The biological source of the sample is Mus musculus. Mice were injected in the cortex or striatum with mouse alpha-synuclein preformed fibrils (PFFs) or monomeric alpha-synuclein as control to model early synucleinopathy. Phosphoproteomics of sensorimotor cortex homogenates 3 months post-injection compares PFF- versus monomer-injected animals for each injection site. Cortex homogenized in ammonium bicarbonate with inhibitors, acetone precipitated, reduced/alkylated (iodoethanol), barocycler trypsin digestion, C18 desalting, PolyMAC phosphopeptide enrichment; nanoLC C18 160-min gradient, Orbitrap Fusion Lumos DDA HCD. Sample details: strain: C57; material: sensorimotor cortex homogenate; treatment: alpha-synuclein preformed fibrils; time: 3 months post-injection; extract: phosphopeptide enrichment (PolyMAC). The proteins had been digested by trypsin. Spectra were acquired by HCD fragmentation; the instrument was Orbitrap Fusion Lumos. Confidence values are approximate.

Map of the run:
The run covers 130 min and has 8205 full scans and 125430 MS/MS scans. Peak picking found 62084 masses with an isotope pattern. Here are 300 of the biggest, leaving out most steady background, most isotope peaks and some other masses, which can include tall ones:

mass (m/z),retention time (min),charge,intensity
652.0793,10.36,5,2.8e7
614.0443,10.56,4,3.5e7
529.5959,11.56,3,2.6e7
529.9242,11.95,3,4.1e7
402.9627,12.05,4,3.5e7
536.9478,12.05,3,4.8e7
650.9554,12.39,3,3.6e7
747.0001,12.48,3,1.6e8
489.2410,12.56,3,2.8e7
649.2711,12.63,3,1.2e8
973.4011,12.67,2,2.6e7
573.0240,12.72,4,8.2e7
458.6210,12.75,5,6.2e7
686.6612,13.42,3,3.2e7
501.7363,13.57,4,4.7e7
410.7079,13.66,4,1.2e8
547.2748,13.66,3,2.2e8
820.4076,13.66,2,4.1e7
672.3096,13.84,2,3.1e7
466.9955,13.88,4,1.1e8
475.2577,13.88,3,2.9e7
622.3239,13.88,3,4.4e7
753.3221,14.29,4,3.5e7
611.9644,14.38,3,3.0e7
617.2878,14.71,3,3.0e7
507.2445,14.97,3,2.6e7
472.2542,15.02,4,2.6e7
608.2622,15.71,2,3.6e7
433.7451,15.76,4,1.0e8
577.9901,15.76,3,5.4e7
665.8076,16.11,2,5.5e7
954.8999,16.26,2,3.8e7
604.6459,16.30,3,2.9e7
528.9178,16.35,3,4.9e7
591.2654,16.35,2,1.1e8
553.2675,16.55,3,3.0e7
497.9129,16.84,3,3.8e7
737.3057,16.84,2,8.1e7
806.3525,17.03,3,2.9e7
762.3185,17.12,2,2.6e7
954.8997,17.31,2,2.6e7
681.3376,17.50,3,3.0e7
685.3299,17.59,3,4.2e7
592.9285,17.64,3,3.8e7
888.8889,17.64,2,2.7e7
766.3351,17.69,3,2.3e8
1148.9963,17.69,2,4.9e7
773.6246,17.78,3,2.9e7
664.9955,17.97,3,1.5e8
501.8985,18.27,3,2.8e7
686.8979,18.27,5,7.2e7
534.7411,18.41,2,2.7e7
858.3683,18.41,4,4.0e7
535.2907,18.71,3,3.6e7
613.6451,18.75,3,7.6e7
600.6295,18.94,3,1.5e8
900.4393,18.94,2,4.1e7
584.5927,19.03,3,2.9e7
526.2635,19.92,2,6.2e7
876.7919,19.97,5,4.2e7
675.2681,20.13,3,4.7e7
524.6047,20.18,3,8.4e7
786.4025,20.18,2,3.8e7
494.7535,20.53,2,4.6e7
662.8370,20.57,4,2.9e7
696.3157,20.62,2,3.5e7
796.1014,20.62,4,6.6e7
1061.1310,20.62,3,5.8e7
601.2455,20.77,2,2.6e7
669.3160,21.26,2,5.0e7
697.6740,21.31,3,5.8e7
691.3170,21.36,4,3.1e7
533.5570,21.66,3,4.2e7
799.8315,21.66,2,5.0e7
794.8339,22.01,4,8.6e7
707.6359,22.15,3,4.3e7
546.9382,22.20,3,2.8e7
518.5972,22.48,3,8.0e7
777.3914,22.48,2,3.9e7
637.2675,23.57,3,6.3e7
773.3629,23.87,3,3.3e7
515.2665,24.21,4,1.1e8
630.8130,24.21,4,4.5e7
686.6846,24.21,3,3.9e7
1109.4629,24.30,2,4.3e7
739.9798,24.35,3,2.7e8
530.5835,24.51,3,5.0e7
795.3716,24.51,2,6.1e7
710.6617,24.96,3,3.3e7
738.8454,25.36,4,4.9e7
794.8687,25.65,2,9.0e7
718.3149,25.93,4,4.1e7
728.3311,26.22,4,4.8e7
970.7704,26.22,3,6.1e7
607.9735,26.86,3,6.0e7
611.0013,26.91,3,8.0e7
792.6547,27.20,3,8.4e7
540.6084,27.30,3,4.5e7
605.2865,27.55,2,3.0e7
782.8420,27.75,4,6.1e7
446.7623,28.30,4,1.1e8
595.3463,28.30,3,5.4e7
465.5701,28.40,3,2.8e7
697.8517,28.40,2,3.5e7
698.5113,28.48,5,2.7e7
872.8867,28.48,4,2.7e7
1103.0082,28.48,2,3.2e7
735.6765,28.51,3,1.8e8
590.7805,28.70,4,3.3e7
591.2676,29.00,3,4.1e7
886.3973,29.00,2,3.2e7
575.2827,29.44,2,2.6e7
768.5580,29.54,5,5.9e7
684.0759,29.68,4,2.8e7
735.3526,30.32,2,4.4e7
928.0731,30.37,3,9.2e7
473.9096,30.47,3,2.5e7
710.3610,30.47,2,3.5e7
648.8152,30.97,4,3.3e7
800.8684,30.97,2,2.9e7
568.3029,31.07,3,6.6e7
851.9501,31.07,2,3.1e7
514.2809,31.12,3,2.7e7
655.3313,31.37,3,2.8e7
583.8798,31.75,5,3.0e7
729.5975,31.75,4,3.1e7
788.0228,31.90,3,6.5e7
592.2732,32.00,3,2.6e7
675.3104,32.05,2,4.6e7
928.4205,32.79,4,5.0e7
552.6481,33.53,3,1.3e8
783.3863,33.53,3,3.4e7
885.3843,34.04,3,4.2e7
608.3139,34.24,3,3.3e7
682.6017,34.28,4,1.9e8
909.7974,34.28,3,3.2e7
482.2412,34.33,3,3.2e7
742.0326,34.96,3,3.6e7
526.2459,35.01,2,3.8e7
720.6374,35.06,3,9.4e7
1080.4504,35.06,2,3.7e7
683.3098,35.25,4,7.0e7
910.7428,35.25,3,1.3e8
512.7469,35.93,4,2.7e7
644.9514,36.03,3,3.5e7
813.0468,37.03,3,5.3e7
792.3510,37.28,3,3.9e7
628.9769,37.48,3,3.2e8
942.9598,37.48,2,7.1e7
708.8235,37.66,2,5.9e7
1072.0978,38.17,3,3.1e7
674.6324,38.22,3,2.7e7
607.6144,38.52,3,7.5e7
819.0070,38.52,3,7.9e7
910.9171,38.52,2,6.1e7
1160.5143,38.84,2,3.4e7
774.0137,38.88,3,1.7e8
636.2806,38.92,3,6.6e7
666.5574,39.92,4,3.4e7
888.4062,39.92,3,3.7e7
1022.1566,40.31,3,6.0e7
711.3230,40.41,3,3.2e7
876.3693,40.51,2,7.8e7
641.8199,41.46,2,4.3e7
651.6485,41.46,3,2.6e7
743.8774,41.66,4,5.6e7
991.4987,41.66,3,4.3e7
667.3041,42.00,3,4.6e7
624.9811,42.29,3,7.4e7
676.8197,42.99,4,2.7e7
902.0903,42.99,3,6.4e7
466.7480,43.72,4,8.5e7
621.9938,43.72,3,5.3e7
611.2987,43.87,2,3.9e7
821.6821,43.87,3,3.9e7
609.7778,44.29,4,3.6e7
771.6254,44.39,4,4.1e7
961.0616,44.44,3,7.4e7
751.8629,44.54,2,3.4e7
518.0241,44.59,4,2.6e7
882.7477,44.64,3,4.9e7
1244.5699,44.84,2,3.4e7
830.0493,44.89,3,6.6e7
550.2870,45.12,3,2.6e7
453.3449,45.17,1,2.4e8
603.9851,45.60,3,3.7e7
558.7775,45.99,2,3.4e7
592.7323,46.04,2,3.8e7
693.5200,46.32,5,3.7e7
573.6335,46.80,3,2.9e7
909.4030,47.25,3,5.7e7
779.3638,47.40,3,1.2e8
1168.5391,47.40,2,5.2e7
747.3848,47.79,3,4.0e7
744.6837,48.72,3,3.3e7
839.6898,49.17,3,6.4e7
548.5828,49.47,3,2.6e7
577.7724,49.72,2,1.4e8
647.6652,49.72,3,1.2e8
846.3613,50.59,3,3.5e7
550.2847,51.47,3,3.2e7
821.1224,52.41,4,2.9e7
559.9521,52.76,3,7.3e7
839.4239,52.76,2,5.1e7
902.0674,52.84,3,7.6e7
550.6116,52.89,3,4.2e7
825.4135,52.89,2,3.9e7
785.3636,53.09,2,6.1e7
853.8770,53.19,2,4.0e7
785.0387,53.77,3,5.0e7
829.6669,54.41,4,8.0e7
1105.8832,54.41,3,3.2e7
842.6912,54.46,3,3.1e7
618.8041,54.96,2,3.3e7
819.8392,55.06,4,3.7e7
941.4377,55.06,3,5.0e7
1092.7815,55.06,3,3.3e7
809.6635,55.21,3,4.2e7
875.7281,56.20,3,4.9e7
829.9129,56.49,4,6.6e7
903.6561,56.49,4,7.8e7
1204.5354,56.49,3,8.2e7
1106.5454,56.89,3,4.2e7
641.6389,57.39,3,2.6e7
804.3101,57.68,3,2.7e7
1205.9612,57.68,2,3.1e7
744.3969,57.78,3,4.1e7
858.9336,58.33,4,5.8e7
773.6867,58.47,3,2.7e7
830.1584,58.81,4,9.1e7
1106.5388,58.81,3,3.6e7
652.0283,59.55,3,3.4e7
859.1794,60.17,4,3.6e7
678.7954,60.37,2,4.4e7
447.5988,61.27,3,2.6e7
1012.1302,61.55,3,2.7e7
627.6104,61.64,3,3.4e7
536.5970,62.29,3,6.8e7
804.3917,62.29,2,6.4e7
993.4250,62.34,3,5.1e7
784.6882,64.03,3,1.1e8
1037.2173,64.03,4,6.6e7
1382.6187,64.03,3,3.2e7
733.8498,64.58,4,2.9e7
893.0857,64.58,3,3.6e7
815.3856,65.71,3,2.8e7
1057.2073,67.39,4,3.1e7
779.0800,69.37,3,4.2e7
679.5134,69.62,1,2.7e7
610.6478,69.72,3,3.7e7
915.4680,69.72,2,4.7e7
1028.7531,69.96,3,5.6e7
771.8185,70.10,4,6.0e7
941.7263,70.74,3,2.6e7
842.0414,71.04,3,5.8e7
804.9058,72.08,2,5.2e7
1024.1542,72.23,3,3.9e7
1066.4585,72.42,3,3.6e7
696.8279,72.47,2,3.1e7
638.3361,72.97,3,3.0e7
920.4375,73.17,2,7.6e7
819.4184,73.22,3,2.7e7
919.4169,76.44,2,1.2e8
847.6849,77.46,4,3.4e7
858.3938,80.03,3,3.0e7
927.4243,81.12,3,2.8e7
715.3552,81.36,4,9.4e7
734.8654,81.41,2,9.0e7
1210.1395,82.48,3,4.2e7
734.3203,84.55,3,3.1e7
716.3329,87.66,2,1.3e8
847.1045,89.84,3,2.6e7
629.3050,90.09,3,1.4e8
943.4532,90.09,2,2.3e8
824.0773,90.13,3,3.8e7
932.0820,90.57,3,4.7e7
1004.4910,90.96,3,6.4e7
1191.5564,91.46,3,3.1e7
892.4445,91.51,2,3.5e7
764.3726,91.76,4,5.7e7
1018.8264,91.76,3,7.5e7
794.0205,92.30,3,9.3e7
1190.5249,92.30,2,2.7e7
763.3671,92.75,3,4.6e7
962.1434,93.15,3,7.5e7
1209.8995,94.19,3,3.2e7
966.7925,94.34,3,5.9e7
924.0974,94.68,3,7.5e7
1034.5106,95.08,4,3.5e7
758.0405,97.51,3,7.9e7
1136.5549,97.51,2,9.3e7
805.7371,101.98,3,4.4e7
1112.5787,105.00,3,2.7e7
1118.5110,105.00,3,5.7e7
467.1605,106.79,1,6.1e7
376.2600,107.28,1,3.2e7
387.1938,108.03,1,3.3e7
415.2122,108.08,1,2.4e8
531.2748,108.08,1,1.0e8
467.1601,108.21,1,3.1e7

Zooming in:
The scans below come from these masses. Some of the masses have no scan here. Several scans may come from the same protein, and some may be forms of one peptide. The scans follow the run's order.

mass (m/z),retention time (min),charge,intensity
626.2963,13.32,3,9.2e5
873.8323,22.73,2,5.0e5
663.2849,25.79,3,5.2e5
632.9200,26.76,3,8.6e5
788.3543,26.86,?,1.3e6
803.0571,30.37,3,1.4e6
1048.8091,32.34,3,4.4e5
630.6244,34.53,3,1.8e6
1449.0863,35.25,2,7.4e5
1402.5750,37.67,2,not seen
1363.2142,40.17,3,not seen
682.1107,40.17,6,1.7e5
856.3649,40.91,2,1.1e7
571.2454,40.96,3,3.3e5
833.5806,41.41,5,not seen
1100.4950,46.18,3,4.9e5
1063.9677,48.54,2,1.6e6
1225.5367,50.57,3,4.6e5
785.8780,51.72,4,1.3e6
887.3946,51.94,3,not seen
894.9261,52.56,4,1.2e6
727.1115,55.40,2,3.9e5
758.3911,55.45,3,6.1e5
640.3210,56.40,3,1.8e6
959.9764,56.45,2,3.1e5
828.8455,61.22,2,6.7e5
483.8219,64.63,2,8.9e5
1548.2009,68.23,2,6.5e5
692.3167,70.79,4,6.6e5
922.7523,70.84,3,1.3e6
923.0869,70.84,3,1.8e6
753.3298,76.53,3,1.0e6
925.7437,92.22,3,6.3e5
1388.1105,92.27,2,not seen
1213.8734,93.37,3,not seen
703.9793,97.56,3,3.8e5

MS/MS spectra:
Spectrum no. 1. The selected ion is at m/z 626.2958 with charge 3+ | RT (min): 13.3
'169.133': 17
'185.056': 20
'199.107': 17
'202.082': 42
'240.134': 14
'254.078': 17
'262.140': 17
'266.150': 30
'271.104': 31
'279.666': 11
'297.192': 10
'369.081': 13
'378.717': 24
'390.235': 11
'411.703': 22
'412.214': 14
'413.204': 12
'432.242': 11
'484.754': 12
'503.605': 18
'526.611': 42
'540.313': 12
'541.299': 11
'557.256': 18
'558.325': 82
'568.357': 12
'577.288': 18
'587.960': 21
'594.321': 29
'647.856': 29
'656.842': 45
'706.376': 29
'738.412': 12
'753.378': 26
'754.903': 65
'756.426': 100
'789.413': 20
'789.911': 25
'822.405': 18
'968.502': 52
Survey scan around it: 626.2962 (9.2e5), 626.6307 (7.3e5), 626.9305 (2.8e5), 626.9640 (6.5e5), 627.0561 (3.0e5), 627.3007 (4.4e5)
Peak assignments: y2 +DK 262.140 | y3 +K 390.235 | y5 +PA 558.325 | y5 2+ 279.666 | y7 +PT 756.426 | y7 2+ 378.717 | y9 +PD 968.502 | y9 2+ 484.754 | y12 2+ +SEK 656.842 | y13 2+ +V 706.376 | y14 2+ +P 754.903 | y14 3+ 503.605 | b2 +SN 202.082 | b3 +S(ph) 369.081 | y5-H2O 540.313 | y5-NH3 541.299 | y7-H2O 738.412 | y15-H3PO4 2+ 789.413 | b2-NH3 185.056 | b3-H3PO4 271.104 | internal-PT 199.107 | internal-PAK 297.192 | internal-PVSE 413.204 | y15-H3PO4 2+ isotope 789.911
Putative peptide: SNS(ph)PVSEKPDPTPAKDK
P(correct): 99%

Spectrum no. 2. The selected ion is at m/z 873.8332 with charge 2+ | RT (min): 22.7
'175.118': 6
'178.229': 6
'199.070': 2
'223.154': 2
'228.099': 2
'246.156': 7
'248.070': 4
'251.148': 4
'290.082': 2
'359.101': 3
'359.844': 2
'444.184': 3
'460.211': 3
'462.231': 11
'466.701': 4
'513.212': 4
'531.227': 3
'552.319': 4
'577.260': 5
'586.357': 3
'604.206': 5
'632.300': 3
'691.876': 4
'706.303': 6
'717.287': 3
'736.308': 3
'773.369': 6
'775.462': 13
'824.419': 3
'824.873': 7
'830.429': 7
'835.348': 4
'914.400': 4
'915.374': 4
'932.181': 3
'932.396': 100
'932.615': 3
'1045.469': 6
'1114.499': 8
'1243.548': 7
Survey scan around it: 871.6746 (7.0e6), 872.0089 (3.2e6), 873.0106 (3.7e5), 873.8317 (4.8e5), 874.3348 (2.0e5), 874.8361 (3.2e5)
Peak assignments: y1 +R 175.118 | y2 +A 246.156 | y4 +SE 462.231 | y5 +D 577.260 | y6 +E 706.303 | y7 +E 835.348 | y8 +P 932.396 | y8 2+ 466.701 | y9 +I 1045.469 | y8-H2O 914.400 | y8-NH3 915.374 | y10-H3PO4 1114.499 | y11-H3PO4 1243.548 | b3-H2O 228.099 | b6-H3PO4 604.206 | b7-H3PO4 717.287 | internal-SC(cam) 248.070 | internal-C(cam)E 290.082
Putative peptide: ASSC(cam)ES(ph)IPEEDSEAR
P(correct): 95%

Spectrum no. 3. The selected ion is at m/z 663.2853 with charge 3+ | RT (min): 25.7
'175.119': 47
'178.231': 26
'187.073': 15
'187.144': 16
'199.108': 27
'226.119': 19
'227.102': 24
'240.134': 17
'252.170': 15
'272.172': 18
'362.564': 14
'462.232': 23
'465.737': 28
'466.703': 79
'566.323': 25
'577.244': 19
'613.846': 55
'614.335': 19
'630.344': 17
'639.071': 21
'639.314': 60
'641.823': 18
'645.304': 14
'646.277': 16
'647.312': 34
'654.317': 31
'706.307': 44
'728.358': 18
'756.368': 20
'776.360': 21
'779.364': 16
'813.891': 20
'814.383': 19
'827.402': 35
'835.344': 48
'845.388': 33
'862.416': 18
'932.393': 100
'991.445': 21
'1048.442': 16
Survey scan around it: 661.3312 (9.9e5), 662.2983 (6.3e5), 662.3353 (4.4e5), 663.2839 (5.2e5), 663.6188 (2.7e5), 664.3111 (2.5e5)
Against scan 2, this peptide measures about 241.18 Da heavier. Shared peaks include that scan's y1, y4, y6, y7, y8 and y8 2+.
Peak assignments: y1 +R 175.119 | y4 +SEA 462.232 | y6 +ED 706.307 | y7 +E 835.344 | y8 +P 932.393 | y8 2+ 466.703 | b6 647.312 | b7 +E 776.360 | b10 2+ +S(ph)IP 577.244 | b8-H3PO4 845.388
Putative peptide: LKASSC(cam)ES(ph)IPEEDSEAR
P(correct): 95%

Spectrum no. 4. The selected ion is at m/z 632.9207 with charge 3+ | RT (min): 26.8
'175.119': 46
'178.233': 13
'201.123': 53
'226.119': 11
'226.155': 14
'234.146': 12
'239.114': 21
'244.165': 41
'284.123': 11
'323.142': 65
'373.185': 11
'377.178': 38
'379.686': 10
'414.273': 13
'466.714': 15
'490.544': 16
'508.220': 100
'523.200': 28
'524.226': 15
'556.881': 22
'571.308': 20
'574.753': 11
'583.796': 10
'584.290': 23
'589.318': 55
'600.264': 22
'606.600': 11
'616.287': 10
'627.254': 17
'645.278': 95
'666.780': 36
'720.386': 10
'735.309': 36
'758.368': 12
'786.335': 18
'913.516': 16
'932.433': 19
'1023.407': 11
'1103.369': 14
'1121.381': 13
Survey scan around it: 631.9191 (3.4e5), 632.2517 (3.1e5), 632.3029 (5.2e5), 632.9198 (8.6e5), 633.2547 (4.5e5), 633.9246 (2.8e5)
Peak assignments: y1 +R 175.119 | y3 +SD 377.178 | y4 +M 508.220 | y5 +H 645.278 | y5 2+ 323.142 | y6 +L 758.368 | y6 2+ 379.686 | y8 +SS 932.433 | y8 2+ 466.714 | y10 2+ +SE 574.753 | y13 3+ +HS(ph)D 523.200 | y14 3+ +T 556.881 | y12-H3PO4 2+ 666.780 | y13-H3PO4 2+ 735.309 | b10-H2O 1121.381 | a2 201.123 | prec-H3PO4 3+ 600.264 | prec-NH3 3+ 627.254 | internal-TH 239.114
Putative peptide: DLTHS(ph)DSESSLHMSDR
P(correct): 95%

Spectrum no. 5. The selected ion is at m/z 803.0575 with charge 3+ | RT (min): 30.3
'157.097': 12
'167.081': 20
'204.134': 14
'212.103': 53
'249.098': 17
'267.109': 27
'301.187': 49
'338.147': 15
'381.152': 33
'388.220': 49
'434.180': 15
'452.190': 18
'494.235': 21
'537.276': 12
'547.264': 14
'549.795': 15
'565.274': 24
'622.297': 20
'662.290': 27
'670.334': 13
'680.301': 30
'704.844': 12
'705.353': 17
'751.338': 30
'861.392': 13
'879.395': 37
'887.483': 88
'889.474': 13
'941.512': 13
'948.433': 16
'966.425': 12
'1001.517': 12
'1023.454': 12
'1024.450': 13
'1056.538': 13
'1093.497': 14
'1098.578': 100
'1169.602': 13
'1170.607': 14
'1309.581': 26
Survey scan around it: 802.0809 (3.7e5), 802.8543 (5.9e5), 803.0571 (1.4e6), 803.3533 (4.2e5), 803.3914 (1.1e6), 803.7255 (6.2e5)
Peak assignments: y2 +GK 204.134 | y3 +P 301.187 | y4 +S 388.220 | y9 887.483 | y10 +N 1001.517 | y11 +P 1098.578 | y11 2+ 549.795 | b2 +EH 267.109 | b3 +A 338.147 | b4 +N 452.190 | b5 +I 565.274 | b6 +D 680.301 | b7 +A 751.338 | b8 +Q 879.395 | b9 +S 966.425 | b10 +G 1023.454 | b13 +SQA 1309.581 | b2-H2O 249.098 | b4-H2O 434.180 | b5-H2O 547.264 | b6-H2O 662.290 | b8-H2O 861.392 | a5 537.276 | internal-PN 212.103 | b10 isotope 1024.450
Putative peptide: EHANIDAQSGSQAPNPSTTISPGK
P(correct): 99%

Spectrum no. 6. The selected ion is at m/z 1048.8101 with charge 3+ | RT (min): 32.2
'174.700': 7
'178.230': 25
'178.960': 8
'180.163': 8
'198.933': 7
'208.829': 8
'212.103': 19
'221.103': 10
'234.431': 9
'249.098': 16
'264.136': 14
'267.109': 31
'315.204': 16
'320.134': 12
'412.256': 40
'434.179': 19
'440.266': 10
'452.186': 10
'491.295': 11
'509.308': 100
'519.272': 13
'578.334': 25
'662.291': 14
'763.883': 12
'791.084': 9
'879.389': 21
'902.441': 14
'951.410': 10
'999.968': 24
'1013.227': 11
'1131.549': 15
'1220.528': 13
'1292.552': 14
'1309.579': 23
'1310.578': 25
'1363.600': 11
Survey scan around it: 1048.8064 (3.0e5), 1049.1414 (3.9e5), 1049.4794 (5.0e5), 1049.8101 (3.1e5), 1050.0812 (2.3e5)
Peak assignments: y3 +PAK 315.204 | y4 +P 412.256 | y5 +P 509.308 | b2 +EH 267.109 | b4 +AN 452.186 | b8 879.389 | b13 1309.579 | y6-H3PO4 578.334 | y15-H3PO4 2+ 763.883 | b2-H2O 249.098 | b3-H2O 320.134 | b4-H2O 434.179 | b6-H2O 662.291 | b12-H2O 1220.528 | b13-NH3 1292.552 | internal-PN 212.103 | b13 isotope 1310.578
Putative peptide: EHANIDAQSGSQAPNPSTTIS(ph)PGKS(ph)PPPAK
P(correct): 25%
Not ruled out: EHANIDAQSGSQAPNPS(ph)TTISPGKS(ph)PPPAK (25%); EHANIDAQSGSQAPNPSTT(ph)ISPGKS(ph)PPPAK (15%); EHANIDAQSGSQAPNPST(ph)TISPGKS(ph)PPPAK (10%); anything else (25%)
These differ only in where the modification sits.

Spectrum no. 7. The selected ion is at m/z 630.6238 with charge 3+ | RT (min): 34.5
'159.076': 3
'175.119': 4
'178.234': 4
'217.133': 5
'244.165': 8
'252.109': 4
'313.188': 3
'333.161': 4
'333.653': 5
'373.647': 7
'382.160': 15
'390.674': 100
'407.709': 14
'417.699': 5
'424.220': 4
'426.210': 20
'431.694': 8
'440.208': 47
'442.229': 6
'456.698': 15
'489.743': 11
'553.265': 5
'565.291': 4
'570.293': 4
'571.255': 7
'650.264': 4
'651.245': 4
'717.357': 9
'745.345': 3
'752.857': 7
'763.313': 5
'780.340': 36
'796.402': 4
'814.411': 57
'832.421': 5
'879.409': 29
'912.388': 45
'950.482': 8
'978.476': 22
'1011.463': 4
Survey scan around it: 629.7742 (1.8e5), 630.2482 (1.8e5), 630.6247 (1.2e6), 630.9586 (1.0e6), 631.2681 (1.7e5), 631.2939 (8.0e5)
Peak assignments: y2 +PK 244.165 | y7 912.388 | y7 2+ 456.698 | y8 +V 1011.463 | b2 +NH 252.109 | b5 2+ +REQ 333.161 | b6 +D 780.340 | b6 2+ 390.674 | b7 +V 879.409 | b7 2+ 440.208 | b8 +V 978.476 | b8 2+ 489.743 | y3-H3PO4 313.188 | y4-H3PO4 442.229 | y5-H3PO4 570.293 | y5-NH3 651.245 | y6-H3PO4 717.357 | y7-H3PO4 814.411 | y7-H3PO4 2+ 407.709 | b6-NH3 763.313 | b6-NH3 2+ 382.160 | b7-NH3 2+ 431.694 | a8 950.482
Putative peptide: NHREQDVVPFQES(ph)PK
P(correct): 99%

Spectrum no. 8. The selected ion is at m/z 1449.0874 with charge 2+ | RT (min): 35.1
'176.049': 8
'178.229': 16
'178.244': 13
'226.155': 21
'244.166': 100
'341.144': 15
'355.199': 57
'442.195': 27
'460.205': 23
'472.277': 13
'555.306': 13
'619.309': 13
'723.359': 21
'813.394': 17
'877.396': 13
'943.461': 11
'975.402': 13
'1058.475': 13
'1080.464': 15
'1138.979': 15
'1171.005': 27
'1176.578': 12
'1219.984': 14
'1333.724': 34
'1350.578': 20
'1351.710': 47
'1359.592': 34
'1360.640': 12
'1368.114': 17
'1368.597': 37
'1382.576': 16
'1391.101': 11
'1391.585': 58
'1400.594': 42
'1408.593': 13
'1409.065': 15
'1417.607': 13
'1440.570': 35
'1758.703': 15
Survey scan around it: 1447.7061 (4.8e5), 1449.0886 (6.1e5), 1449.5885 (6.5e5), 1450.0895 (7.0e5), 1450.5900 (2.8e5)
Peak assignments: y2 +PK 244.166 | y4 +VE 472.277 | y5 +M(ox) 619.309 | y7 +EE 877.396 | b4 460.205 | y2-H2O 226.155 | y3-H2O 355.199 | y7-CH4SO 813.394 | y8-NH3 975.402 | b3-H2O 341.144 | b4-H2O 442.195 | prec-NH3 2+ 1440.570
Putative peptide: ETQTPLATHQS(ph)EEDEEDEEM(ox)VEPK
P(correct): 65%
Not ruled out: ETQTPLAT(ph)HQSEEDEEDEEM(ox)VEPK (20%); anything else (15%)
These differ only in where the modification sits.

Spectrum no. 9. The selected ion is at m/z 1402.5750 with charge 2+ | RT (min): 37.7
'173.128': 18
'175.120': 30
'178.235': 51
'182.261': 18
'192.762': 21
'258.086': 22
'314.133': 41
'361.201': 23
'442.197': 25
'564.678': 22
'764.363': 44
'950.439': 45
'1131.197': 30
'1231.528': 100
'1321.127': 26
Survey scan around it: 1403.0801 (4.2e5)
Peak assignments: y1 +R 175.120 | y2 +W 361.201 | y6 764.363 | y8 +GE 950.439 | y11-H3PO4 1231.528 | a2 173.128 | internal-PES 314.133 | internal-PESQ 442.197
Putative peptide: SLEPESQQSSAENSPS(ph)DGESSQTWR with an M+1 precursor
P(correct): 55%
Not ruled out: anything else (45%)

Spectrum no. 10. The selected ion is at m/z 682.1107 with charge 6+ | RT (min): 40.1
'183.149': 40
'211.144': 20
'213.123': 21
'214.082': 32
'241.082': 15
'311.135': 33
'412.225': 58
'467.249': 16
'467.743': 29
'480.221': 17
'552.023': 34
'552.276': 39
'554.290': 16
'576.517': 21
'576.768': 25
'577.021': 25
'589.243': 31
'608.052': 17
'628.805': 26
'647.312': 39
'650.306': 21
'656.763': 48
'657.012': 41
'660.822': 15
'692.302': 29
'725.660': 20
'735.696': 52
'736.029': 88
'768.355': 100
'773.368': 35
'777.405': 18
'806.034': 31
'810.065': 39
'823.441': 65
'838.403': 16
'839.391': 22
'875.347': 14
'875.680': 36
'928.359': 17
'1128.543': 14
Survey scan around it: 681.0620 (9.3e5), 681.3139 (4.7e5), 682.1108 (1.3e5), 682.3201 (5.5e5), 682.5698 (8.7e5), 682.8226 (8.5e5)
Peak assignments: y9 823.441 | y9 2+ 412.225 | b5 480.221 | y10-H2O 2+ 467.249 | y10-NH3 2+ 467.743 | y13-H2O 2+ 660.822
Putative peptide: AAEAHPQDDHVEEEC(cam)FHDC(cam)SAS(ph)FEEEQPGAHVAGSK
P(correct): 30%
Not ruled out: AAEAHPQDDHVEEEC(cam)FHDC(cam)S(ph)ASFEEEQPGAHVAGSK (30%); anything else (40%)
These differ only in where the modification sits.

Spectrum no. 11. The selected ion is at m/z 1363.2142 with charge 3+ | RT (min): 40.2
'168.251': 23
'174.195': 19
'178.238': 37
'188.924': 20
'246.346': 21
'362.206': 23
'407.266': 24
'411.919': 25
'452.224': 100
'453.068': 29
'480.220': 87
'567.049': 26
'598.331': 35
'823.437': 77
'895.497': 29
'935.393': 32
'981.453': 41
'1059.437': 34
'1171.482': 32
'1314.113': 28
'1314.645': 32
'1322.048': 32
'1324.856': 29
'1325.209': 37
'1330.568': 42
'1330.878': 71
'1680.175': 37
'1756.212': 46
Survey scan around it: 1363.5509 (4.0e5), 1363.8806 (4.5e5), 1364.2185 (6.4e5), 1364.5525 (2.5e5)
Peak assignments: y4 362.206 | y6 +HV 598.331 | y9 +PGA 823.437 | y30 2+ 1756.212 | b5 480.220 | b9 935.393 | b18 2+ 1059.437 | prec-H3PO4 3+ 1330.568
Putative peptide: AAEAHPQDDHVEEEC(cam)FHDC(cam)SAS(ph)FEEEQPGAHVAGSK
P(correct): 35%
Not ruled out: AAEAHPQDDHVEEEC(cam)FHDC(cam)S(ph)ASFEEEQPGAHVAGSK (25%); anything else (40%)
These differ only in where the modification sits.

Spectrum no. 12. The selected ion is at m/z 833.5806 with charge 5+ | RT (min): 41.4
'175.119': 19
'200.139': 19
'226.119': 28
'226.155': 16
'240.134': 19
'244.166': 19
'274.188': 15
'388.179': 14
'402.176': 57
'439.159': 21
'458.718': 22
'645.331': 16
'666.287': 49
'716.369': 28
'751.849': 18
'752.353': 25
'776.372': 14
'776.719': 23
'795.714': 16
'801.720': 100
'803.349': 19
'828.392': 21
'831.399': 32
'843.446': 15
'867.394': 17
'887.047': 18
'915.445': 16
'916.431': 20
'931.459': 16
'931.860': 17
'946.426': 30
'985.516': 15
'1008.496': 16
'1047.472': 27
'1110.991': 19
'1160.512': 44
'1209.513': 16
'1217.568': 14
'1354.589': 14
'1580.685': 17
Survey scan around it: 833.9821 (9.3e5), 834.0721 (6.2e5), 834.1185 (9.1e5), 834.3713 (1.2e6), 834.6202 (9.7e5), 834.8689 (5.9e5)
Peak assignments: y8 867.394 | y14 2+ 751.849 | y17 2+ +DLT 916.431 | a2 200.139 | y14 2+ isotope 752.353
Putative peptide: NIEKPTGTDPAGRDS(ph)PIQSC(cam)QDLTPVSHSQSETQMGSK
P(correct): 30%
Not ruled out: NIEKPTGTDPAGRDSPIQSC(cam)QDLT(ph)PVSHSQSETQMGSK (5%); NIEKPTGTDPAGRDSPIQS(ph)C(cam)QDLTPVSHSQSETQMGSK (5%); NIEKPTGT(ph)DPAGRDSPIQSC(cam)QDLTPVSHSQSETQMGSK (5%); anything else (55%)
These differ only in where the modification sits.

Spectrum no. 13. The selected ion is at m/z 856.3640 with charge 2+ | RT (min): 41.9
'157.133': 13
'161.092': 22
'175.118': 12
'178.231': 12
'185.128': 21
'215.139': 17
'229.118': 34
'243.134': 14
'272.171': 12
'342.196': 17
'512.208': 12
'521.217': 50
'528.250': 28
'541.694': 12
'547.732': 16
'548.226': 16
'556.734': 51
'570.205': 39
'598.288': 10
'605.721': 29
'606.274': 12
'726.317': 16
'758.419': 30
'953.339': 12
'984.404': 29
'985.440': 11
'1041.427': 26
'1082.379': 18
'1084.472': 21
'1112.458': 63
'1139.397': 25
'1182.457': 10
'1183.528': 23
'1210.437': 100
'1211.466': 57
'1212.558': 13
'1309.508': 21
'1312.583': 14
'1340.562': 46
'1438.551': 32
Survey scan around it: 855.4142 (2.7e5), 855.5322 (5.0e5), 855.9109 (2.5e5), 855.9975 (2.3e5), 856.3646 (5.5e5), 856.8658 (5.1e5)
Peak assignments: y2 +AA 161.092 | b5 528.250 | b8 +S(ph)EE 953.339 | b9 +E 1082.379 | b9 2+ 541.694 | b10 +G 1139.397 | b10 2+ 570.205 | b11 +A 1210.437 | b11 2+ 605.721 | b12 +V 1309.508 | b13 +E 1438.551 | b7-H3PO4 726.317 | b9-H3PO4 984.404 | b10-H3PO4 1041.427 | b10-H3PO4 2+ 521.217 | b11-H3PO4 1112.458 | b11-H3PO4 2+ 556.734 | b12-H3PO4 2+ 606.274 | b13-H3PO4 1340.562 | internal-LA-CO 157.133 | internal-LA 185.128 | internal-EL-CO 215.139 | internal-VE 229.118 | internal-EL 243.134
Putative peptide: ANRADS(ph)EEEGAVELAA
P(correct): 99%

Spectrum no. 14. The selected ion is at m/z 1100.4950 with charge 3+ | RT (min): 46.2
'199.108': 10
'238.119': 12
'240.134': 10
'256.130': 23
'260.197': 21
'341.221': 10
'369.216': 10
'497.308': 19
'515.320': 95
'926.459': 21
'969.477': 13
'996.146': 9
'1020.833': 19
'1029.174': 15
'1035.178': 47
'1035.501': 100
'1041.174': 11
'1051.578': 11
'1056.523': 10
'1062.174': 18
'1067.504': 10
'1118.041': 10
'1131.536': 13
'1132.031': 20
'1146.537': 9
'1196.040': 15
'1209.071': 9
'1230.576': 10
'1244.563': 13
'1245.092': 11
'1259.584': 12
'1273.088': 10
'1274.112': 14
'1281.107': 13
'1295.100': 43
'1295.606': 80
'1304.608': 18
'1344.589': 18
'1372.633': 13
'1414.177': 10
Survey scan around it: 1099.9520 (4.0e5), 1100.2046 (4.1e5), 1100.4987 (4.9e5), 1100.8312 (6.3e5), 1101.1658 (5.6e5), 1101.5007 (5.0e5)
Peak assignments: no ion series assigned
Putative peptide: unidentified

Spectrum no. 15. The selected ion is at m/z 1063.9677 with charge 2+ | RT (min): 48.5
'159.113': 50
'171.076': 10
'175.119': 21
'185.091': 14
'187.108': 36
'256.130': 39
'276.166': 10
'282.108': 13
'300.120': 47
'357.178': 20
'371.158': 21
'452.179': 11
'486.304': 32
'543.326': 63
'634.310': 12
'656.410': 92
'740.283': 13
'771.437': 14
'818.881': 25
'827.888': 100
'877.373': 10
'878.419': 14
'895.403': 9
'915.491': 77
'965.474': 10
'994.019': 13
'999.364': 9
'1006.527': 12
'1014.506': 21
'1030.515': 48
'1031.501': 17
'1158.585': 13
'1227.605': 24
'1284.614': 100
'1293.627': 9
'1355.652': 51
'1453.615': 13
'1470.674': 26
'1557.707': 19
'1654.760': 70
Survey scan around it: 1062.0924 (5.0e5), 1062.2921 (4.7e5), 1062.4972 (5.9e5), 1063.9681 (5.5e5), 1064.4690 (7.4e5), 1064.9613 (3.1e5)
Peak assignments: y1 +R 175.119 | y2 +T 276.166 | y4 +PL 486.304 | y5 +G 543.326 | y6 +L 656.410 | y7 +D 771.437 | y9 +SG 915.491 | y10 +D 1030.515 | y11 +Q 1158.585 | b2 +SV 187.108 | y12-H3PO4 1227.605 | y13-H3PO4 1284.614 | y14-H3PO4 1355.652 | y15-H3PO4 1470.674 | y16-H3PO4 1557.707 | y17-H3PO4 1654.760 | y17-H3PO4 2+ 827.888 | y18-H3PO4 2+ 878.419 | b3-H2O 256.130 | b4-H2O 357.178 | a2 159.113 | internal-PS 185.091 | internal-PSD-H2O 282.108 | internal-PSD 300.120 | internal-PSDA 371.158
Putative peptide: SVSTPSDAGS(ph)QDSGDLGPLTR
P(correct): 99%

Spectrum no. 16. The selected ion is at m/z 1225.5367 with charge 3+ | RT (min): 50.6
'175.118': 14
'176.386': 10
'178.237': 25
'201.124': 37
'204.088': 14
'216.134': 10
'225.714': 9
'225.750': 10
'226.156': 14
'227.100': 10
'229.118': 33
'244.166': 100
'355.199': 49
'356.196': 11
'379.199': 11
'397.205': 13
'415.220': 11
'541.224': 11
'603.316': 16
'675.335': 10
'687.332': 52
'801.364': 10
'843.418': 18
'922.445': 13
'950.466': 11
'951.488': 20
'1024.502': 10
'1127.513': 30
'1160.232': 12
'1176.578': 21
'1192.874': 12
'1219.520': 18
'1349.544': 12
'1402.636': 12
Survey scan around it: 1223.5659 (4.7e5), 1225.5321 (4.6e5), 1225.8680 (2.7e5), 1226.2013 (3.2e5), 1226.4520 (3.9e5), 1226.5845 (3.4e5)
Peak assignments: y2 +PK 244.166 | y5 +MVE 603.316 | y11 1349.544 | b2 +EV 229.118 | b4 +VS 415.220 | b7 2+ +YSK 397.205 | b8 +E 922.445 | b12 2+ 675.335 | b17 2+ 950.466 | y2-H2O 226.156 | y3-H2O 355.199 | a2 201.124 | prec-NH3 3+ 1219.520 | internal-SK 216.134 | internal-EP 227.100 | internal-YSK 379.199
Putative peptide: EVVSYSKETQTPLATHQS(ph)EEDEEDEEMVEPK with an M+1 precursor
P(correct): 30%
Not ruled out: EVVSYSKETQT(ph)PLATHQSEEDEEDEEMVEPK with an M+1 precursor (20%); EVVSYS(ph)KETQTPLATHQSEEDEEDEEMVEPK with an M+1 precursor (15%); EVVSYSKETQTPLAT(ph)HQSEEDEEDEEMVEPK with an M+1 precursor (10%); anything else (25%)
These differ only in where the modification sits.

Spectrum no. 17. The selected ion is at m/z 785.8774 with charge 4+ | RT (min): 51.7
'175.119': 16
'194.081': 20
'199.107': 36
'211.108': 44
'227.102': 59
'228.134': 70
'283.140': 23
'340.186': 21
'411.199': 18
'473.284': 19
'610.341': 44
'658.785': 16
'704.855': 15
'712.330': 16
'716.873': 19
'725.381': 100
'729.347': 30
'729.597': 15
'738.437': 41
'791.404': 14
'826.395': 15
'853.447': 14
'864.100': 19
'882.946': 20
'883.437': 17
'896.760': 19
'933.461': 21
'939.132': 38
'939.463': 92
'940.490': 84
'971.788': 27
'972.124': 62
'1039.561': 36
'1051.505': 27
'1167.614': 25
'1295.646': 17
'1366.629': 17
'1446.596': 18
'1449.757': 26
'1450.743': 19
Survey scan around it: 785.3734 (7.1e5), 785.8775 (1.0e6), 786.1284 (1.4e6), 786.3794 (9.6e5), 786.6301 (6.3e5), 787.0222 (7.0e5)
Peak assignments: y1 +R 175.119 | y4 +QLG 473.284 | y5 +H 610.341 | y6 +K 738.437 | y8 +SD 940.490 | y9 +V 1039.561 | y10 +Q 1167.614 | y13 +PGQ 1449.757 | y13 2+ 725.381 | y16 2+ +PSM 882.946 | y25 3+ 971.788 | b2 +VQ 228.134 | y13-NH3 2+ 716.873 | b2-NH3 211.108 | internal-PE-CO 199.107 | internal-PE 227.102 | internal-PGQ 283.140 | internal-PEI 340.186 | internal-PGQQ 411.199 | y25 3+ isotope 972.124
Putative peptide: VQPEIEELDRS(ph)PSMPGQQVSDKHQLGR
P(correct): 85%
Not ruled out: anything else (15%)

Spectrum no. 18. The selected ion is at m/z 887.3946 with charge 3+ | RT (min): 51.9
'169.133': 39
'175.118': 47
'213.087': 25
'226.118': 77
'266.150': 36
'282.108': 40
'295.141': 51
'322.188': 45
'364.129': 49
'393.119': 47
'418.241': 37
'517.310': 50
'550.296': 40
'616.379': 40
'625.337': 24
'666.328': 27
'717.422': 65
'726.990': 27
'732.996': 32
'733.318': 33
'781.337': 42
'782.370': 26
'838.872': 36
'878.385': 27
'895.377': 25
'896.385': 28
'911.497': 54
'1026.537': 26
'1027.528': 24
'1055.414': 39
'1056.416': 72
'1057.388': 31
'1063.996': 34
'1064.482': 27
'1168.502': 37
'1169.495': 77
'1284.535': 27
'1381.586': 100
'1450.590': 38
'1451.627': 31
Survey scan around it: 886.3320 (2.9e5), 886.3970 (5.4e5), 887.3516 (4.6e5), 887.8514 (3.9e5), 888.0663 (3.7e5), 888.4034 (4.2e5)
Peak assignments: y1 +R 175.118 | y4 +ATA 418.241 | y5 +V 517.310 | y6 +V 616.379 | y7 +T 717.422 | y9 +GH 911.497 | y10 +D 1026.537 | y20 2+ 1063.996 | y16-NH3 2+ 878.385 | internal-PVS(ph) 364.129
Putative peptide: AVPVS(ph)PSAVEEDEDEDGHTVVATAR
P(correct): 75%
Not ruled out: AVPVSPS(ph)AVEEDEDEDGHTVVATAR (15%)
These differ only in where the modification sits.

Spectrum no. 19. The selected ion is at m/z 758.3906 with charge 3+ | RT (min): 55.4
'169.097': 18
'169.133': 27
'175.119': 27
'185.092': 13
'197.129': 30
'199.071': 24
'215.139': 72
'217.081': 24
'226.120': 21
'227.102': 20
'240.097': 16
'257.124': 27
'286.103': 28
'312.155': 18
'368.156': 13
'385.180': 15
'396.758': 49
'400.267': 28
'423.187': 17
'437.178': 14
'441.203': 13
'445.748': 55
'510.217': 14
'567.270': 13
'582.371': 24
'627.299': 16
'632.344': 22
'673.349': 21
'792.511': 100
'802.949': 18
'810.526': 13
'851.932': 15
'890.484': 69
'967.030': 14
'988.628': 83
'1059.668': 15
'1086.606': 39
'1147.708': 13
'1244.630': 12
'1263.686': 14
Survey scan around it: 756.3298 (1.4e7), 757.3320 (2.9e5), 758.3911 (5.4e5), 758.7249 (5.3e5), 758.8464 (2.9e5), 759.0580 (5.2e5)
Peak assignments: y1 +R 175.119 | y3 +PK 400.267 | y4 +S(ph) 567.270 | y7 +PLI 890.484 | y7 2+ 445.748 | y9 +PV 1086.606 | y5-H3PO4 582.371 | y7-H3PO4 792.511 | y7-H3PO4 2+ 396.758 | y9-H3PO4 988.628 | y10-H3PO4 1059.668 | y18-H3PO4 2+ 967.030 | b3-H2O 312.155 | b4-H2O 441.203 | b6-H2O 627.299 | a2 215.139 | internal-AP 169.097 | internal-PV-CO 169.133 | internal-PV 197.129 | internal-SE-H2O 199.071 | internal-SE 217.081 | internal-QQ 257.124 | internal-QQQ 385.180
Putative peptide: ELSESVQQQSAPVPLIS(ph)PKR
P(correct): 90%

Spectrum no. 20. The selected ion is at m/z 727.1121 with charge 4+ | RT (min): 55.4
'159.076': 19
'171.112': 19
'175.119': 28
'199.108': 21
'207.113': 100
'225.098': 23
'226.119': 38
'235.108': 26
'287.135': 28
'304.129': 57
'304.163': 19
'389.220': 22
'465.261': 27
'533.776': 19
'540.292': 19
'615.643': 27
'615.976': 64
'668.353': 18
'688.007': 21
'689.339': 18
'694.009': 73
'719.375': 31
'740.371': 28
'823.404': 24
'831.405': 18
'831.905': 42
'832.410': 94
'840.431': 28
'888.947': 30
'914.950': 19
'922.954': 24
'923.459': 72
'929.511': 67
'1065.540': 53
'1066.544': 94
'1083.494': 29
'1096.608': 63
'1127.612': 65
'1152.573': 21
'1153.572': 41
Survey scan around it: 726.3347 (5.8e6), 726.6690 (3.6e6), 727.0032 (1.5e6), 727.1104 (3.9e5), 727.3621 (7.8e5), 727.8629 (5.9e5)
Peak assignments: y6 719.375 | y8 +PI 929.511 | y8 2+ 465.261 | y10 +PT 1127.612 | b2 +TG 159.076 | b3 +Q 287.135
Putative peptide: TGQAGSLSGS(ph)PKPFSPQAPTPIMTKPDK
P(correct): 20%
Not ruled out: TGQAGSLSGSPKPFS(ph)PQAPTPIMTKPDK (20%); TGQAGS(ph)LSGSPKPFSPQAPTPIMTKPDK (10%); TGQAGSLS(ph)GSPKPFSPQAPTPIMTKPDK (10%); anything else (40%)
These differ only in where the modification sits.

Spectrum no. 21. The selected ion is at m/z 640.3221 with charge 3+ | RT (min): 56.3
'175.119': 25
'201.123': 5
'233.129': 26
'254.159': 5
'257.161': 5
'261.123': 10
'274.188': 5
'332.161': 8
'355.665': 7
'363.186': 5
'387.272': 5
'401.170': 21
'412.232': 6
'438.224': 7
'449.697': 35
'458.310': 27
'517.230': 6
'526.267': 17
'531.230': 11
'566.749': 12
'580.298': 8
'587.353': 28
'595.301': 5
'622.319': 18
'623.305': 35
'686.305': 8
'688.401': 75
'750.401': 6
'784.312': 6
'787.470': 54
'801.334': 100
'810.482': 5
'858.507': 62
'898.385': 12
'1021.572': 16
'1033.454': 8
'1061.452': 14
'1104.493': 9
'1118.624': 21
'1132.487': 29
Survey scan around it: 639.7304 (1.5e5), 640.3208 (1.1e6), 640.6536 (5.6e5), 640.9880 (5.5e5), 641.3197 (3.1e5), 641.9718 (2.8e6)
Peak assignments: y1 +R 175.119 | y2 +V 274.188 | y3 +I 387.272 | y4 +A 458.310 | y5 +E 587.353 | y6 +T 688.401 | y7 +V 787.470 | y8 +A 858.507 | y9 +Y 1021.572 | y10 +P 1118.624 | b2 +RP 254.159 | b4 +SA 412.232 | b6 +NC(cam) 686.305 | b7 +D 801.334 | b7 2+ 401.170 | b8 +P 898.385 | b8 2+ 449.697 | b9 +Y 1061.452 | b9 2+ 531.230 | b10 +A 1132.487 | b10 2+ 566.749 | y2-NH3 257.161 | b7-NH3 784.312 | a9 1033.454 | a10 1104.493 | internal-VT 201.123 | internal-PY-CO 233.129 | internal-PY 261.123 | internal-PYA 332.161
Putative peptide: RPSANC(cam)DPYAVTEAIVR
P(correct): 99%

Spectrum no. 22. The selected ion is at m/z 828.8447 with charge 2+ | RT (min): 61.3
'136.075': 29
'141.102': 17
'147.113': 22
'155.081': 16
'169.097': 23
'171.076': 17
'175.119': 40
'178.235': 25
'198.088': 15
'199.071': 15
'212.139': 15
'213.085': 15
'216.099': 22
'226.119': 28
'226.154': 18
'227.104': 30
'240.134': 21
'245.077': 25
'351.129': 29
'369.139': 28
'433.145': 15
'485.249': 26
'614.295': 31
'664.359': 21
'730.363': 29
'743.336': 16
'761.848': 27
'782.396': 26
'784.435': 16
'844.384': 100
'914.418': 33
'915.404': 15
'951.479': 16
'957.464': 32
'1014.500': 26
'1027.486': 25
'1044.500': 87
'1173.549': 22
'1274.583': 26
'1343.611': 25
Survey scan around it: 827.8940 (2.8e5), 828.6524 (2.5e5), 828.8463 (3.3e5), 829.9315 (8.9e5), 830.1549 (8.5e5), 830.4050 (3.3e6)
Peak assignments: y1 +R 175.119 | y3 +FY 485.249 | y4 +E 614.295 | y5 +E 743.336 | y6 +T 844.384 | y7 +I 957.464 | y8 +S 1044.500 | y9 +E 1173.549 | y10 +T 1274.583 | b2 +QS 216.099 | y8-NH3 1027.486 | y11-H3PO4 1343.611 | b2-H2O 198.088 | b2-NH3 199.071 | imm(Y) 136.075
Putative peptide: QSS(ph)TESITEEFYR
P(correct): 95%

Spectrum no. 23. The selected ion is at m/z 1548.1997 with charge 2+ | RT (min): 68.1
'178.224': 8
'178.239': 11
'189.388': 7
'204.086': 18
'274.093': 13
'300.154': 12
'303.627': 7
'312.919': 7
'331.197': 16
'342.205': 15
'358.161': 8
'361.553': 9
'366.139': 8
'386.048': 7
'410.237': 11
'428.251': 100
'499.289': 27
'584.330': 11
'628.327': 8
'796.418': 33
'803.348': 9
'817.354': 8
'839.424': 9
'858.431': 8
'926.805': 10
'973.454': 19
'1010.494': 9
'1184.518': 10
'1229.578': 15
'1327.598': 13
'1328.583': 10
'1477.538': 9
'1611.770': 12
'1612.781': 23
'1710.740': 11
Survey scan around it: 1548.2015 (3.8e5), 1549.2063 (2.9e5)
Peak assignments: y3 +PSK 331.197 | y4 +P 428.251 | y5 +A 499.289 | y6 +E 628.327 | y8 +PA 796.418 | b3 +LID 342.205 | b5 +LE 584.330 | y4-H2O 410.237 | y13-H3PO4 1229.578 | y17-H3PO4 1611.770 | b8-H2O 839.424 | internal-DLE 358.161 | y17-H3PO4 isotope 1612.781
Putative peptide: LIDLEDSADVGEQPGEVGYSGS(ph)PAEAPPSK with an M+1 precursor
P(correct): 70%
Not ruled out: LIDLEDSADVGEQPGEVGYS(ph)GSPAEAPPSK with an M+1 precursor (15%)
These differ only in where the modification sits.

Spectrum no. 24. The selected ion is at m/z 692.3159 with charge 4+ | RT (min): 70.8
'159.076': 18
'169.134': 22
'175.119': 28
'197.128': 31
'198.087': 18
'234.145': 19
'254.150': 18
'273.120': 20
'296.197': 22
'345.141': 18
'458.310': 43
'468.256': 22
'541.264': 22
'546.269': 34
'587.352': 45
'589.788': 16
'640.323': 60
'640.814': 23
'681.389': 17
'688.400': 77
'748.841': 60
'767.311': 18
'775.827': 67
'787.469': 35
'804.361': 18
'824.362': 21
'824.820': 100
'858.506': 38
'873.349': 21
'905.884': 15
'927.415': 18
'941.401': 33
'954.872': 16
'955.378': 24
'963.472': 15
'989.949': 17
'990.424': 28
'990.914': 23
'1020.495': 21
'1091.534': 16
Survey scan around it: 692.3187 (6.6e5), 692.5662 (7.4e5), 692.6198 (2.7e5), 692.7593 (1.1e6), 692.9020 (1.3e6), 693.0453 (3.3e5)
Relative to scan 21, this peptide measures about 847.29 Da heavier. The peaks in common include scan 21's y1, y4, y5, y6, y7 and y8. Shifted by that mass, divided by the ion's charge: scan 21's b7 2+ to 824.820 (b13 2+ here), b8 2+ to 873.349 (b14 2+ here), b9 2+ to 954.872 (b15 2+ here).
Peak assignments: y1 +R 175.119 | y4 +AIV 458.310 | y5 +E 587.352 | y6 +T 688.400 | y7 +V 787.469 | y8 +A 858.506 | b13 2+ 824.820 | b14 2+ +P 873.349 | b15 2+ +Y 954.872 | b13-H3PO4 2+ 775.827 | b14-H3PO4 2+ 824.362 | b15-H3PO4 2+ 905.884 | b16-H3PO4 2+ 941.401 | b15 2+ isotope 955.378
Putative peptide: GYFEDRRPS(ph)ANC(cam)DPYAVTEAIVR
P(correct): 90%

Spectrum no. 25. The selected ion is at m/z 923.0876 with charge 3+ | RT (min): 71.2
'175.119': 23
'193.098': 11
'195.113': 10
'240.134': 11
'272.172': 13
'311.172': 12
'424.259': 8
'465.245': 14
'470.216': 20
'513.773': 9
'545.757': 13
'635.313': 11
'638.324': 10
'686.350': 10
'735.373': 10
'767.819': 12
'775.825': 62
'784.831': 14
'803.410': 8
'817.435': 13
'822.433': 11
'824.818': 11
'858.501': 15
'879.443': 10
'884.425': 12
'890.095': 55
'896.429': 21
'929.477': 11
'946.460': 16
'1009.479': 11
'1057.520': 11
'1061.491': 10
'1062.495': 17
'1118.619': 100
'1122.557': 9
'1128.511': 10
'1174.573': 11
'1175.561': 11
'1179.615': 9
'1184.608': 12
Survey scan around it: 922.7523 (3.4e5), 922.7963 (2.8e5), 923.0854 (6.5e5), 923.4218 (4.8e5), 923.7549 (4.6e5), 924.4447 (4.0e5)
Peak assignments: y1 +R 175.119 | y8 858.501 | y10 +PY 1118.619 | b13 2+ 824.818 | b9-H3PO4 2+ 545.757 | b13-H3PO4 2+ 775.825 | a2 193.098 | prec-H3PO4 3+ 890.095
Putative peptide: GYFEDRRPS(ph)ANC(cam)DPYAVTEAIVR with an M+1 precursor
P(correct): 60%
Not ruled out: anything else (40%)

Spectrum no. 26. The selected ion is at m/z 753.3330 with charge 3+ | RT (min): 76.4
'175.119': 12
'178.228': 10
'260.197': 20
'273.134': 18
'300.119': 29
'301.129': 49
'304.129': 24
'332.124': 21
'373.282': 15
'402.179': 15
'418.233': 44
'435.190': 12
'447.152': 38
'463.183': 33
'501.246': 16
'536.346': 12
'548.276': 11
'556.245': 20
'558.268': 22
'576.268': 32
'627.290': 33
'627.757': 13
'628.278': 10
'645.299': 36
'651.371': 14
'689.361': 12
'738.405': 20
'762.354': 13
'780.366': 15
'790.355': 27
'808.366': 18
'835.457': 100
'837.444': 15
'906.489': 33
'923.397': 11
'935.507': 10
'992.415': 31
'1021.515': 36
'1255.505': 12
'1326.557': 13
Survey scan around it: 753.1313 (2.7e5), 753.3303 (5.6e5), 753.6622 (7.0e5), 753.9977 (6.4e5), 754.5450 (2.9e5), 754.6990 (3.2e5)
Peak assignments: y2 +IK 260.197 | y3 +I 373.282 | y4 +Y 536.346 | y5 +D 651.371 | y6 +S 738.405 | y7 +P 835.457 | y7 2+ 418.233 | y8 +A 906.489 | y9 +D 1021.515 | b2 +HY 301.129 | b3 +T 402.179 | b4 +V 501.246 | b5 +G 558.268 | b6 +S 645.299 | b7 +Y 808.366 | b8 +D 923.397 | b6-H2O 627.290 | b7-H2O 790.355 | b9-H3PO4 992.415 | b11-H3PO4 2+ 627.757 | a2 273.134 | a7 780.366 | internal-PSD 300.119 | internal-PSDY 463.183 | internal-PSDYI 576.268
Putative peptide: HYTVGSYDS(ph)FDAPSDYIIK
P(correct): 99%

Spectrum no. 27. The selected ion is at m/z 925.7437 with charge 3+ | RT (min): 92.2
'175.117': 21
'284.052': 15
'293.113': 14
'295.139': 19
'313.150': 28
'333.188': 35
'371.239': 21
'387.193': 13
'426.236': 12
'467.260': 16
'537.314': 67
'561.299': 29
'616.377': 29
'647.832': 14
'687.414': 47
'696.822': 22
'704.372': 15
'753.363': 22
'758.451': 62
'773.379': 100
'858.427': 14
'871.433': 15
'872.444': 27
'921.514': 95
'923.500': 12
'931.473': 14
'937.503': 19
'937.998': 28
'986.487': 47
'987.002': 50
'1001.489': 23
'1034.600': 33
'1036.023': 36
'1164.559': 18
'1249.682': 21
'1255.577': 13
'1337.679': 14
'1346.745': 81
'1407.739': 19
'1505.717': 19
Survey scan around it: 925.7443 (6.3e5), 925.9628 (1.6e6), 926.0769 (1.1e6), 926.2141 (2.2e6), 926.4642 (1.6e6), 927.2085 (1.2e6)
Peak assignments: y1 +R 175.117 | y3 +GT 333.188 | y5 +LD 561.299 | y7 +PD 773.379 | y7 2+ 387.193 | y8 +V 872.444 | y9 +E 1001.489 | y10 +Y 1164.559
Putative peptide: GLPSNNS(ph)LDFLDEEYEVPDLDGTR
P(correct): 50%
Not ruled out: GLPS(ph)NNSLDFLDEEYEVPDLDGTR (40%); anything else (10%)
These differ only in where the modification sits.

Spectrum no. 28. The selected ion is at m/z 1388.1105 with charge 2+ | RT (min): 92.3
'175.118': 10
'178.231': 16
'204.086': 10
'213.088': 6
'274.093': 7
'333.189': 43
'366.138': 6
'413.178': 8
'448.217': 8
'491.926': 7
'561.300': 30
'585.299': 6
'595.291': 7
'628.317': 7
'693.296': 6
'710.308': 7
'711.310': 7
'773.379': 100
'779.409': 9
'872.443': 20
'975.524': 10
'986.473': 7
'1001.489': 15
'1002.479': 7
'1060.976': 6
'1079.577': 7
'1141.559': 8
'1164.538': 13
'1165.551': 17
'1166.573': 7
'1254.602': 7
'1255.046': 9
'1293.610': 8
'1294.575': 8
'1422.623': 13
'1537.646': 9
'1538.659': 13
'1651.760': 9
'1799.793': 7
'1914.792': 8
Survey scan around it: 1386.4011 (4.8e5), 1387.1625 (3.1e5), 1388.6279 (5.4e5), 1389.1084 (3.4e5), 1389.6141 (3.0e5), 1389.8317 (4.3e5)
Peak assignments: y1 +R 175.118 | y3 +GT 333.189 | y4 +D 448.217 | y5 +L 561.300 | y7 +PD 773.379 | y8 +V 872.443 | y9 +E 1001.489 | y10 +Y 1164.538 | y11 +E 1293.610 | y12 +E 1422.623 | y13 +D 1537.646 | internal-PD 213.088 | internal-PSNN 413.178 | y10 isotope 1165.551 | y13 isotope 1538.659
Putative peptide: GLPSNNS(ph)LDFLDEEYEVPDLDGTR
P(correct): 55%
Not ruled out: GLPS(ph)NNSLDFLDEEYEVPDLDGTR (35%)
These differ only in where the modification sits.

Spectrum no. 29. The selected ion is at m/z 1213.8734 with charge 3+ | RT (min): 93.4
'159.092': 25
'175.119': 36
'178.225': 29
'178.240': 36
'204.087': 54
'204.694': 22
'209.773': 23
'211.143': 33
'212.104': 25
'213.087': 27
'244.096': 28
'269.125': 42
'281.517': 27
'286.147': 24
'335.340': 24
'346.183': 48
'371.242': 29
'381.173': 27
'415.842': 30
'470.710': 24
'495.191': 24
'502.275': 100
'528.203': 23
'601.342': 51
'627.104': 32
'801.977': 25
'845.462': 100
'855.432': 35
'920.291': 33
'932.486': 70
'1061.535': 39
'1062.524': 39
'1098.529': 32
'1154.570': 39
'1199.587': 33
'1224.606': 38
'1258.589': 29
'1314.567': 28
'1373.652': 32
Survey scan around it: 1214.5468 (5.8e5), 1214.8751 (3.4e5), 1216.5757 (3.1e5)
Peak assignments: y1 +R 175.119 | y3 +GN 346.183 | y5 +GV 502.275 | y6 +V 601.342 | y8 +PF 845.462 | y9 +S 932.486 | y10 +E 1061.535 | y11 +Y 1224.606 | b2 +ER 286.147 | b7 855.432 | b2-NH3 269.125
Putative peptide: ERPPFIDLET(ph)FNAGSDAGSDSEYESPFVGVGNR
P(correct): 25%
Not ruled out: ERPPFIDLETFNAGS(ph)DAGSDSEYESPFVGVGNR (20%); ERPPFIDLETFNAGSDAGS(ph)DSEYESPFVGVGNR (20%); ERPPFIDLETFNAGSDAGSDS(ph)EYESPFVGVGNR (20%)
These differ only in where the modification sits.

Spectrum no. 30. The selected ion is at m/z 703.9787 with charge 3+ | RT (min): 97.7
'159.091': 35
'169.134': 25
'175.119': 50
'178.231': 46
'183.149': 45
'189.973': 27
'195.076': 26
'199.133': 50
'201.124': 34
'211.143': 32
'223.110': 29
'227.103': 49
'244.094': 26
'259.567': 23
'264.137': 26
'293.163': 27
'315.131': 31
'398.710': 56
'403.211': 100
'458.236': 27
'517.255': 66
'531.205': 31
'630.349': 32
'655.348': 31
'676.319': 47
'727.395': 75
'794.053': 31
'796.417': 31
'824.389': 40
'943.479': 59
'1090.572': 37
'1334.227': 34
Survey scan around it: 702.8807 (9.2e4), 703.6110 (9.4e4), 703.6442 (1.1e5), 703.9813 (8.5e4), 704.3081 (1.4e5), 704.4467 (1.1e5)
Peak assignments: y1 +R 175.119 | y3 +PM 403.211 | y4 +N 517.255 | y6 +PL 727.395 | b5 531.205 | y7-H3PO4 796.417 | y7-H3PO4 2+ 398.710 | y8-H3PO4 943.479 | internal-PL-CO 183.149 | internal-PL 211.143 | internal-EN 244.094
Putative peptide: ATENDIYNFFS(ph)PLNPMR with an M+1 precursor
P(correct): 98%

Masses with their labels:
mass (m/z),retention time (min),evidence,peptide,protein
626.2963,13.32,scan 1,SNS(ph)PVSEKPDPTPAKDK,Zmynd8
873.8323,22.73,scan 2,ASSC(cam)ES(ph)IPEEDSEAR,Sphkap
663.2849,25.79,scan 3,LKASSC(cam)ES(ph)IPEEDSEAR,Sphkap
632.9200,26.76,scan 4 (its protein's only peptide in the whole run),DLTHS(ph)DSESSLHMSDR,Stim1 (rests on one peptide)
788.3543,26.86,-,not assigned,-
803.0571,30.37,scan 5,EHANIDAQSGSQAPNPSTTISPGK,Sirt2
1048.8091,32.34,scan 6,EHANIDAQSGSQAPNPSTTIS(ph)PGKS(ph)PPPAK (only a guess),"Sirt2, if the peptide is right"
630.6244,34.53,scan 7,NHREQDVVPFQES(ph)PK,Shank1
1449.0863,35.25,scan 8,ETQTPLATHQS(ph)EEDEEDEEM(ox)VEPK (site uncertain),Dync1i1
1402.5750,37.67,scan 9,SLEPESQQSSAENSPS(ph)DGESSQTWR with an M+1 precursor (uncertain),"Hid1, if the peptide is right"
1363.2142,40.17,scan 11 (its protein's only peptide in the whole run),AAEAHPQDDHVEEEC(cam)FHDC(cam)SAS(ph)FEEEQPGAHVAGSK (only a guess),"Ttc1, if the peptide is right (rests on one peptide)"
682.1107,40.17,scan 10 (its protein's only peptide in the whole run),AAEAHPQDDHVEEEC(cam)FHDC(cam)SAS(ph)FEEEQPGAHVAGSK (only a guess),"Ttc1, if the peptide is right (rests on one peptide)"
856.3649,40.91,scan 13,ANRADS(ph)EEEGAVELAA,Dync1i1
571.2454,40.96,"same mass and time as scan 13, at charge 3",ANRADS(ph)EEEGAVELAA,Dync1i1
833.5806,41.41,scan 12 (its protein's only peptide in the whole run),NIEKPTGTDPAGRDS(ph)PIQSC(cam)QDLTPVSHSQSETQMGSK (only a guess),"Dcc, if the peptide is right (rests on one peptide)"
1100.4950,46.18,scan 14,not assigned,-
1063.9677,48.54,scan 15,SVSTPSDAGS(ph)QDSGDLGPLTR,Dync1i1
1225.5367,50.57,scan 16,EVVSYSKETQTPLATHQS(ph)EEDEEDEEMVEPK with an M+1 precursor (only a guess),"Dync1i1, if the peptide is right"
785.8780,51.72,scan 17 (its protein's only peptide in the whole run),VQPEIEELDRS(ph)PSMPGQQVSDKHQLGR,Syt5 (rests on one peptide)
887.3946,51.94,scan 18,AVPVS(ph)PSAVEEDEDEDGHTVVATAR (site uncertain),Tjp1
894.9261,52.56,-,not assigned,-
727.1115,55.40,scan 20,TGQAGSLSGS(ph)PKPFSPQAPTPIMTKPDK (only a guess),"Zmynd8, if the peptide is right"
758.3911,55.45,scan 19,ELSESVQQQSAPVPLIS(ph)PKR,Zmynd8
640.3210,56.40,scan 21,RPSANC(cam)DPYAVTEAIVR,Glul
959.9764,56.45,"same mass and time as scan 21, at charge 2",RPSANC(cam)DPYAVTEAIVR,Glul
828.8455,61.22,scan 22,QSS(ph)TESITEEFYR,Sphkap
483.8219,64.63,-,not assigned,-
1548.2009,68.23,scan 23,LIDLEDSADVGEQPGEVGYSGS(ph)PAEAPPSK with an M+1 precursor (site uncertain),Reps1
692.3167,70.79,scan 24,GYFEDRRPS(ph)ANC(cam)DPYAVTEAIVR,Glul
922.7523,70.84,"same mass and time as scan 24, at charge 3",GYFEDRRPS(ph)ANC(cam)DPYAVTEAIVR,Glul
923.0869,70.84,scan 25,GYFEDRRPS(ph)ANC(cam)DPYAVTEAIVR with an M+1 precursor (uncertain),"Glul, if the peptide is right"
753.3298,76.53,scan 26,HYTVGSYDS(ph)FDAPSDYIIK,a variant or close relative of Shank1
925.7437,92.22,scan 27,GLPSNNS(ph)LDFLDEEYEVPDLDGTR (site uncertain),Pde2a
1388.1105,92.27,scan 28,GLPSNNS(ph)LDFLDEEYEVPDLDGTR (site uncertain),Pde2a
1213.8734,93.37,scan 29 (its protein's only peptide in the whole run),ERPPFIDLET(ph)FNAGSDAGSDSEYESPFVGVGNR (site uncertain),Slc39a3 (rests on one peptide)
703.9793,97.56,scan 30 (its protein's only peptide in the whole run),ATENDIYNFFS(ph)PLNPMR with an M+1 precursor,Hnrnph2 (rests on one peptide)

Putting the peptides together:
- Scans 1 and 19: 2 peptides of Protein kinase C binding protein 1 (Zmynd8, Q80Y82). These scans cover residues 557-576 and 676-692 of its 1255 residues. Scan 20 may belong here too.
- Scans 2, 3 and 22: 3 peptides of A-kinase anchor protein SPHKAP (Sphkap, Q6NSW3). These scans cover residues 1063-1079 and 1169-1181 of its 1687 residues.
- Scans 7 and 26: 2 peptides of SH3 and multiple ankyrin repeat domains protein 1 (Shank1, D3YZU1) or of its close relatives.
- Scans 8, 13 and 15: 3 peptides of Cytoplasmic dynein 1 intermediate chain 1 (Dync1i1, O88485). These scans cover residues 85-105, 152-175 and 613-628 of its 628 residues. Scan 16 may belong here too.
- Scans 21 and 24: 2 peptides of Glutamine synthetase (Glul, P15105). These scans cover residues 335-357 of its 373 residues. Scan 25 may belong here too.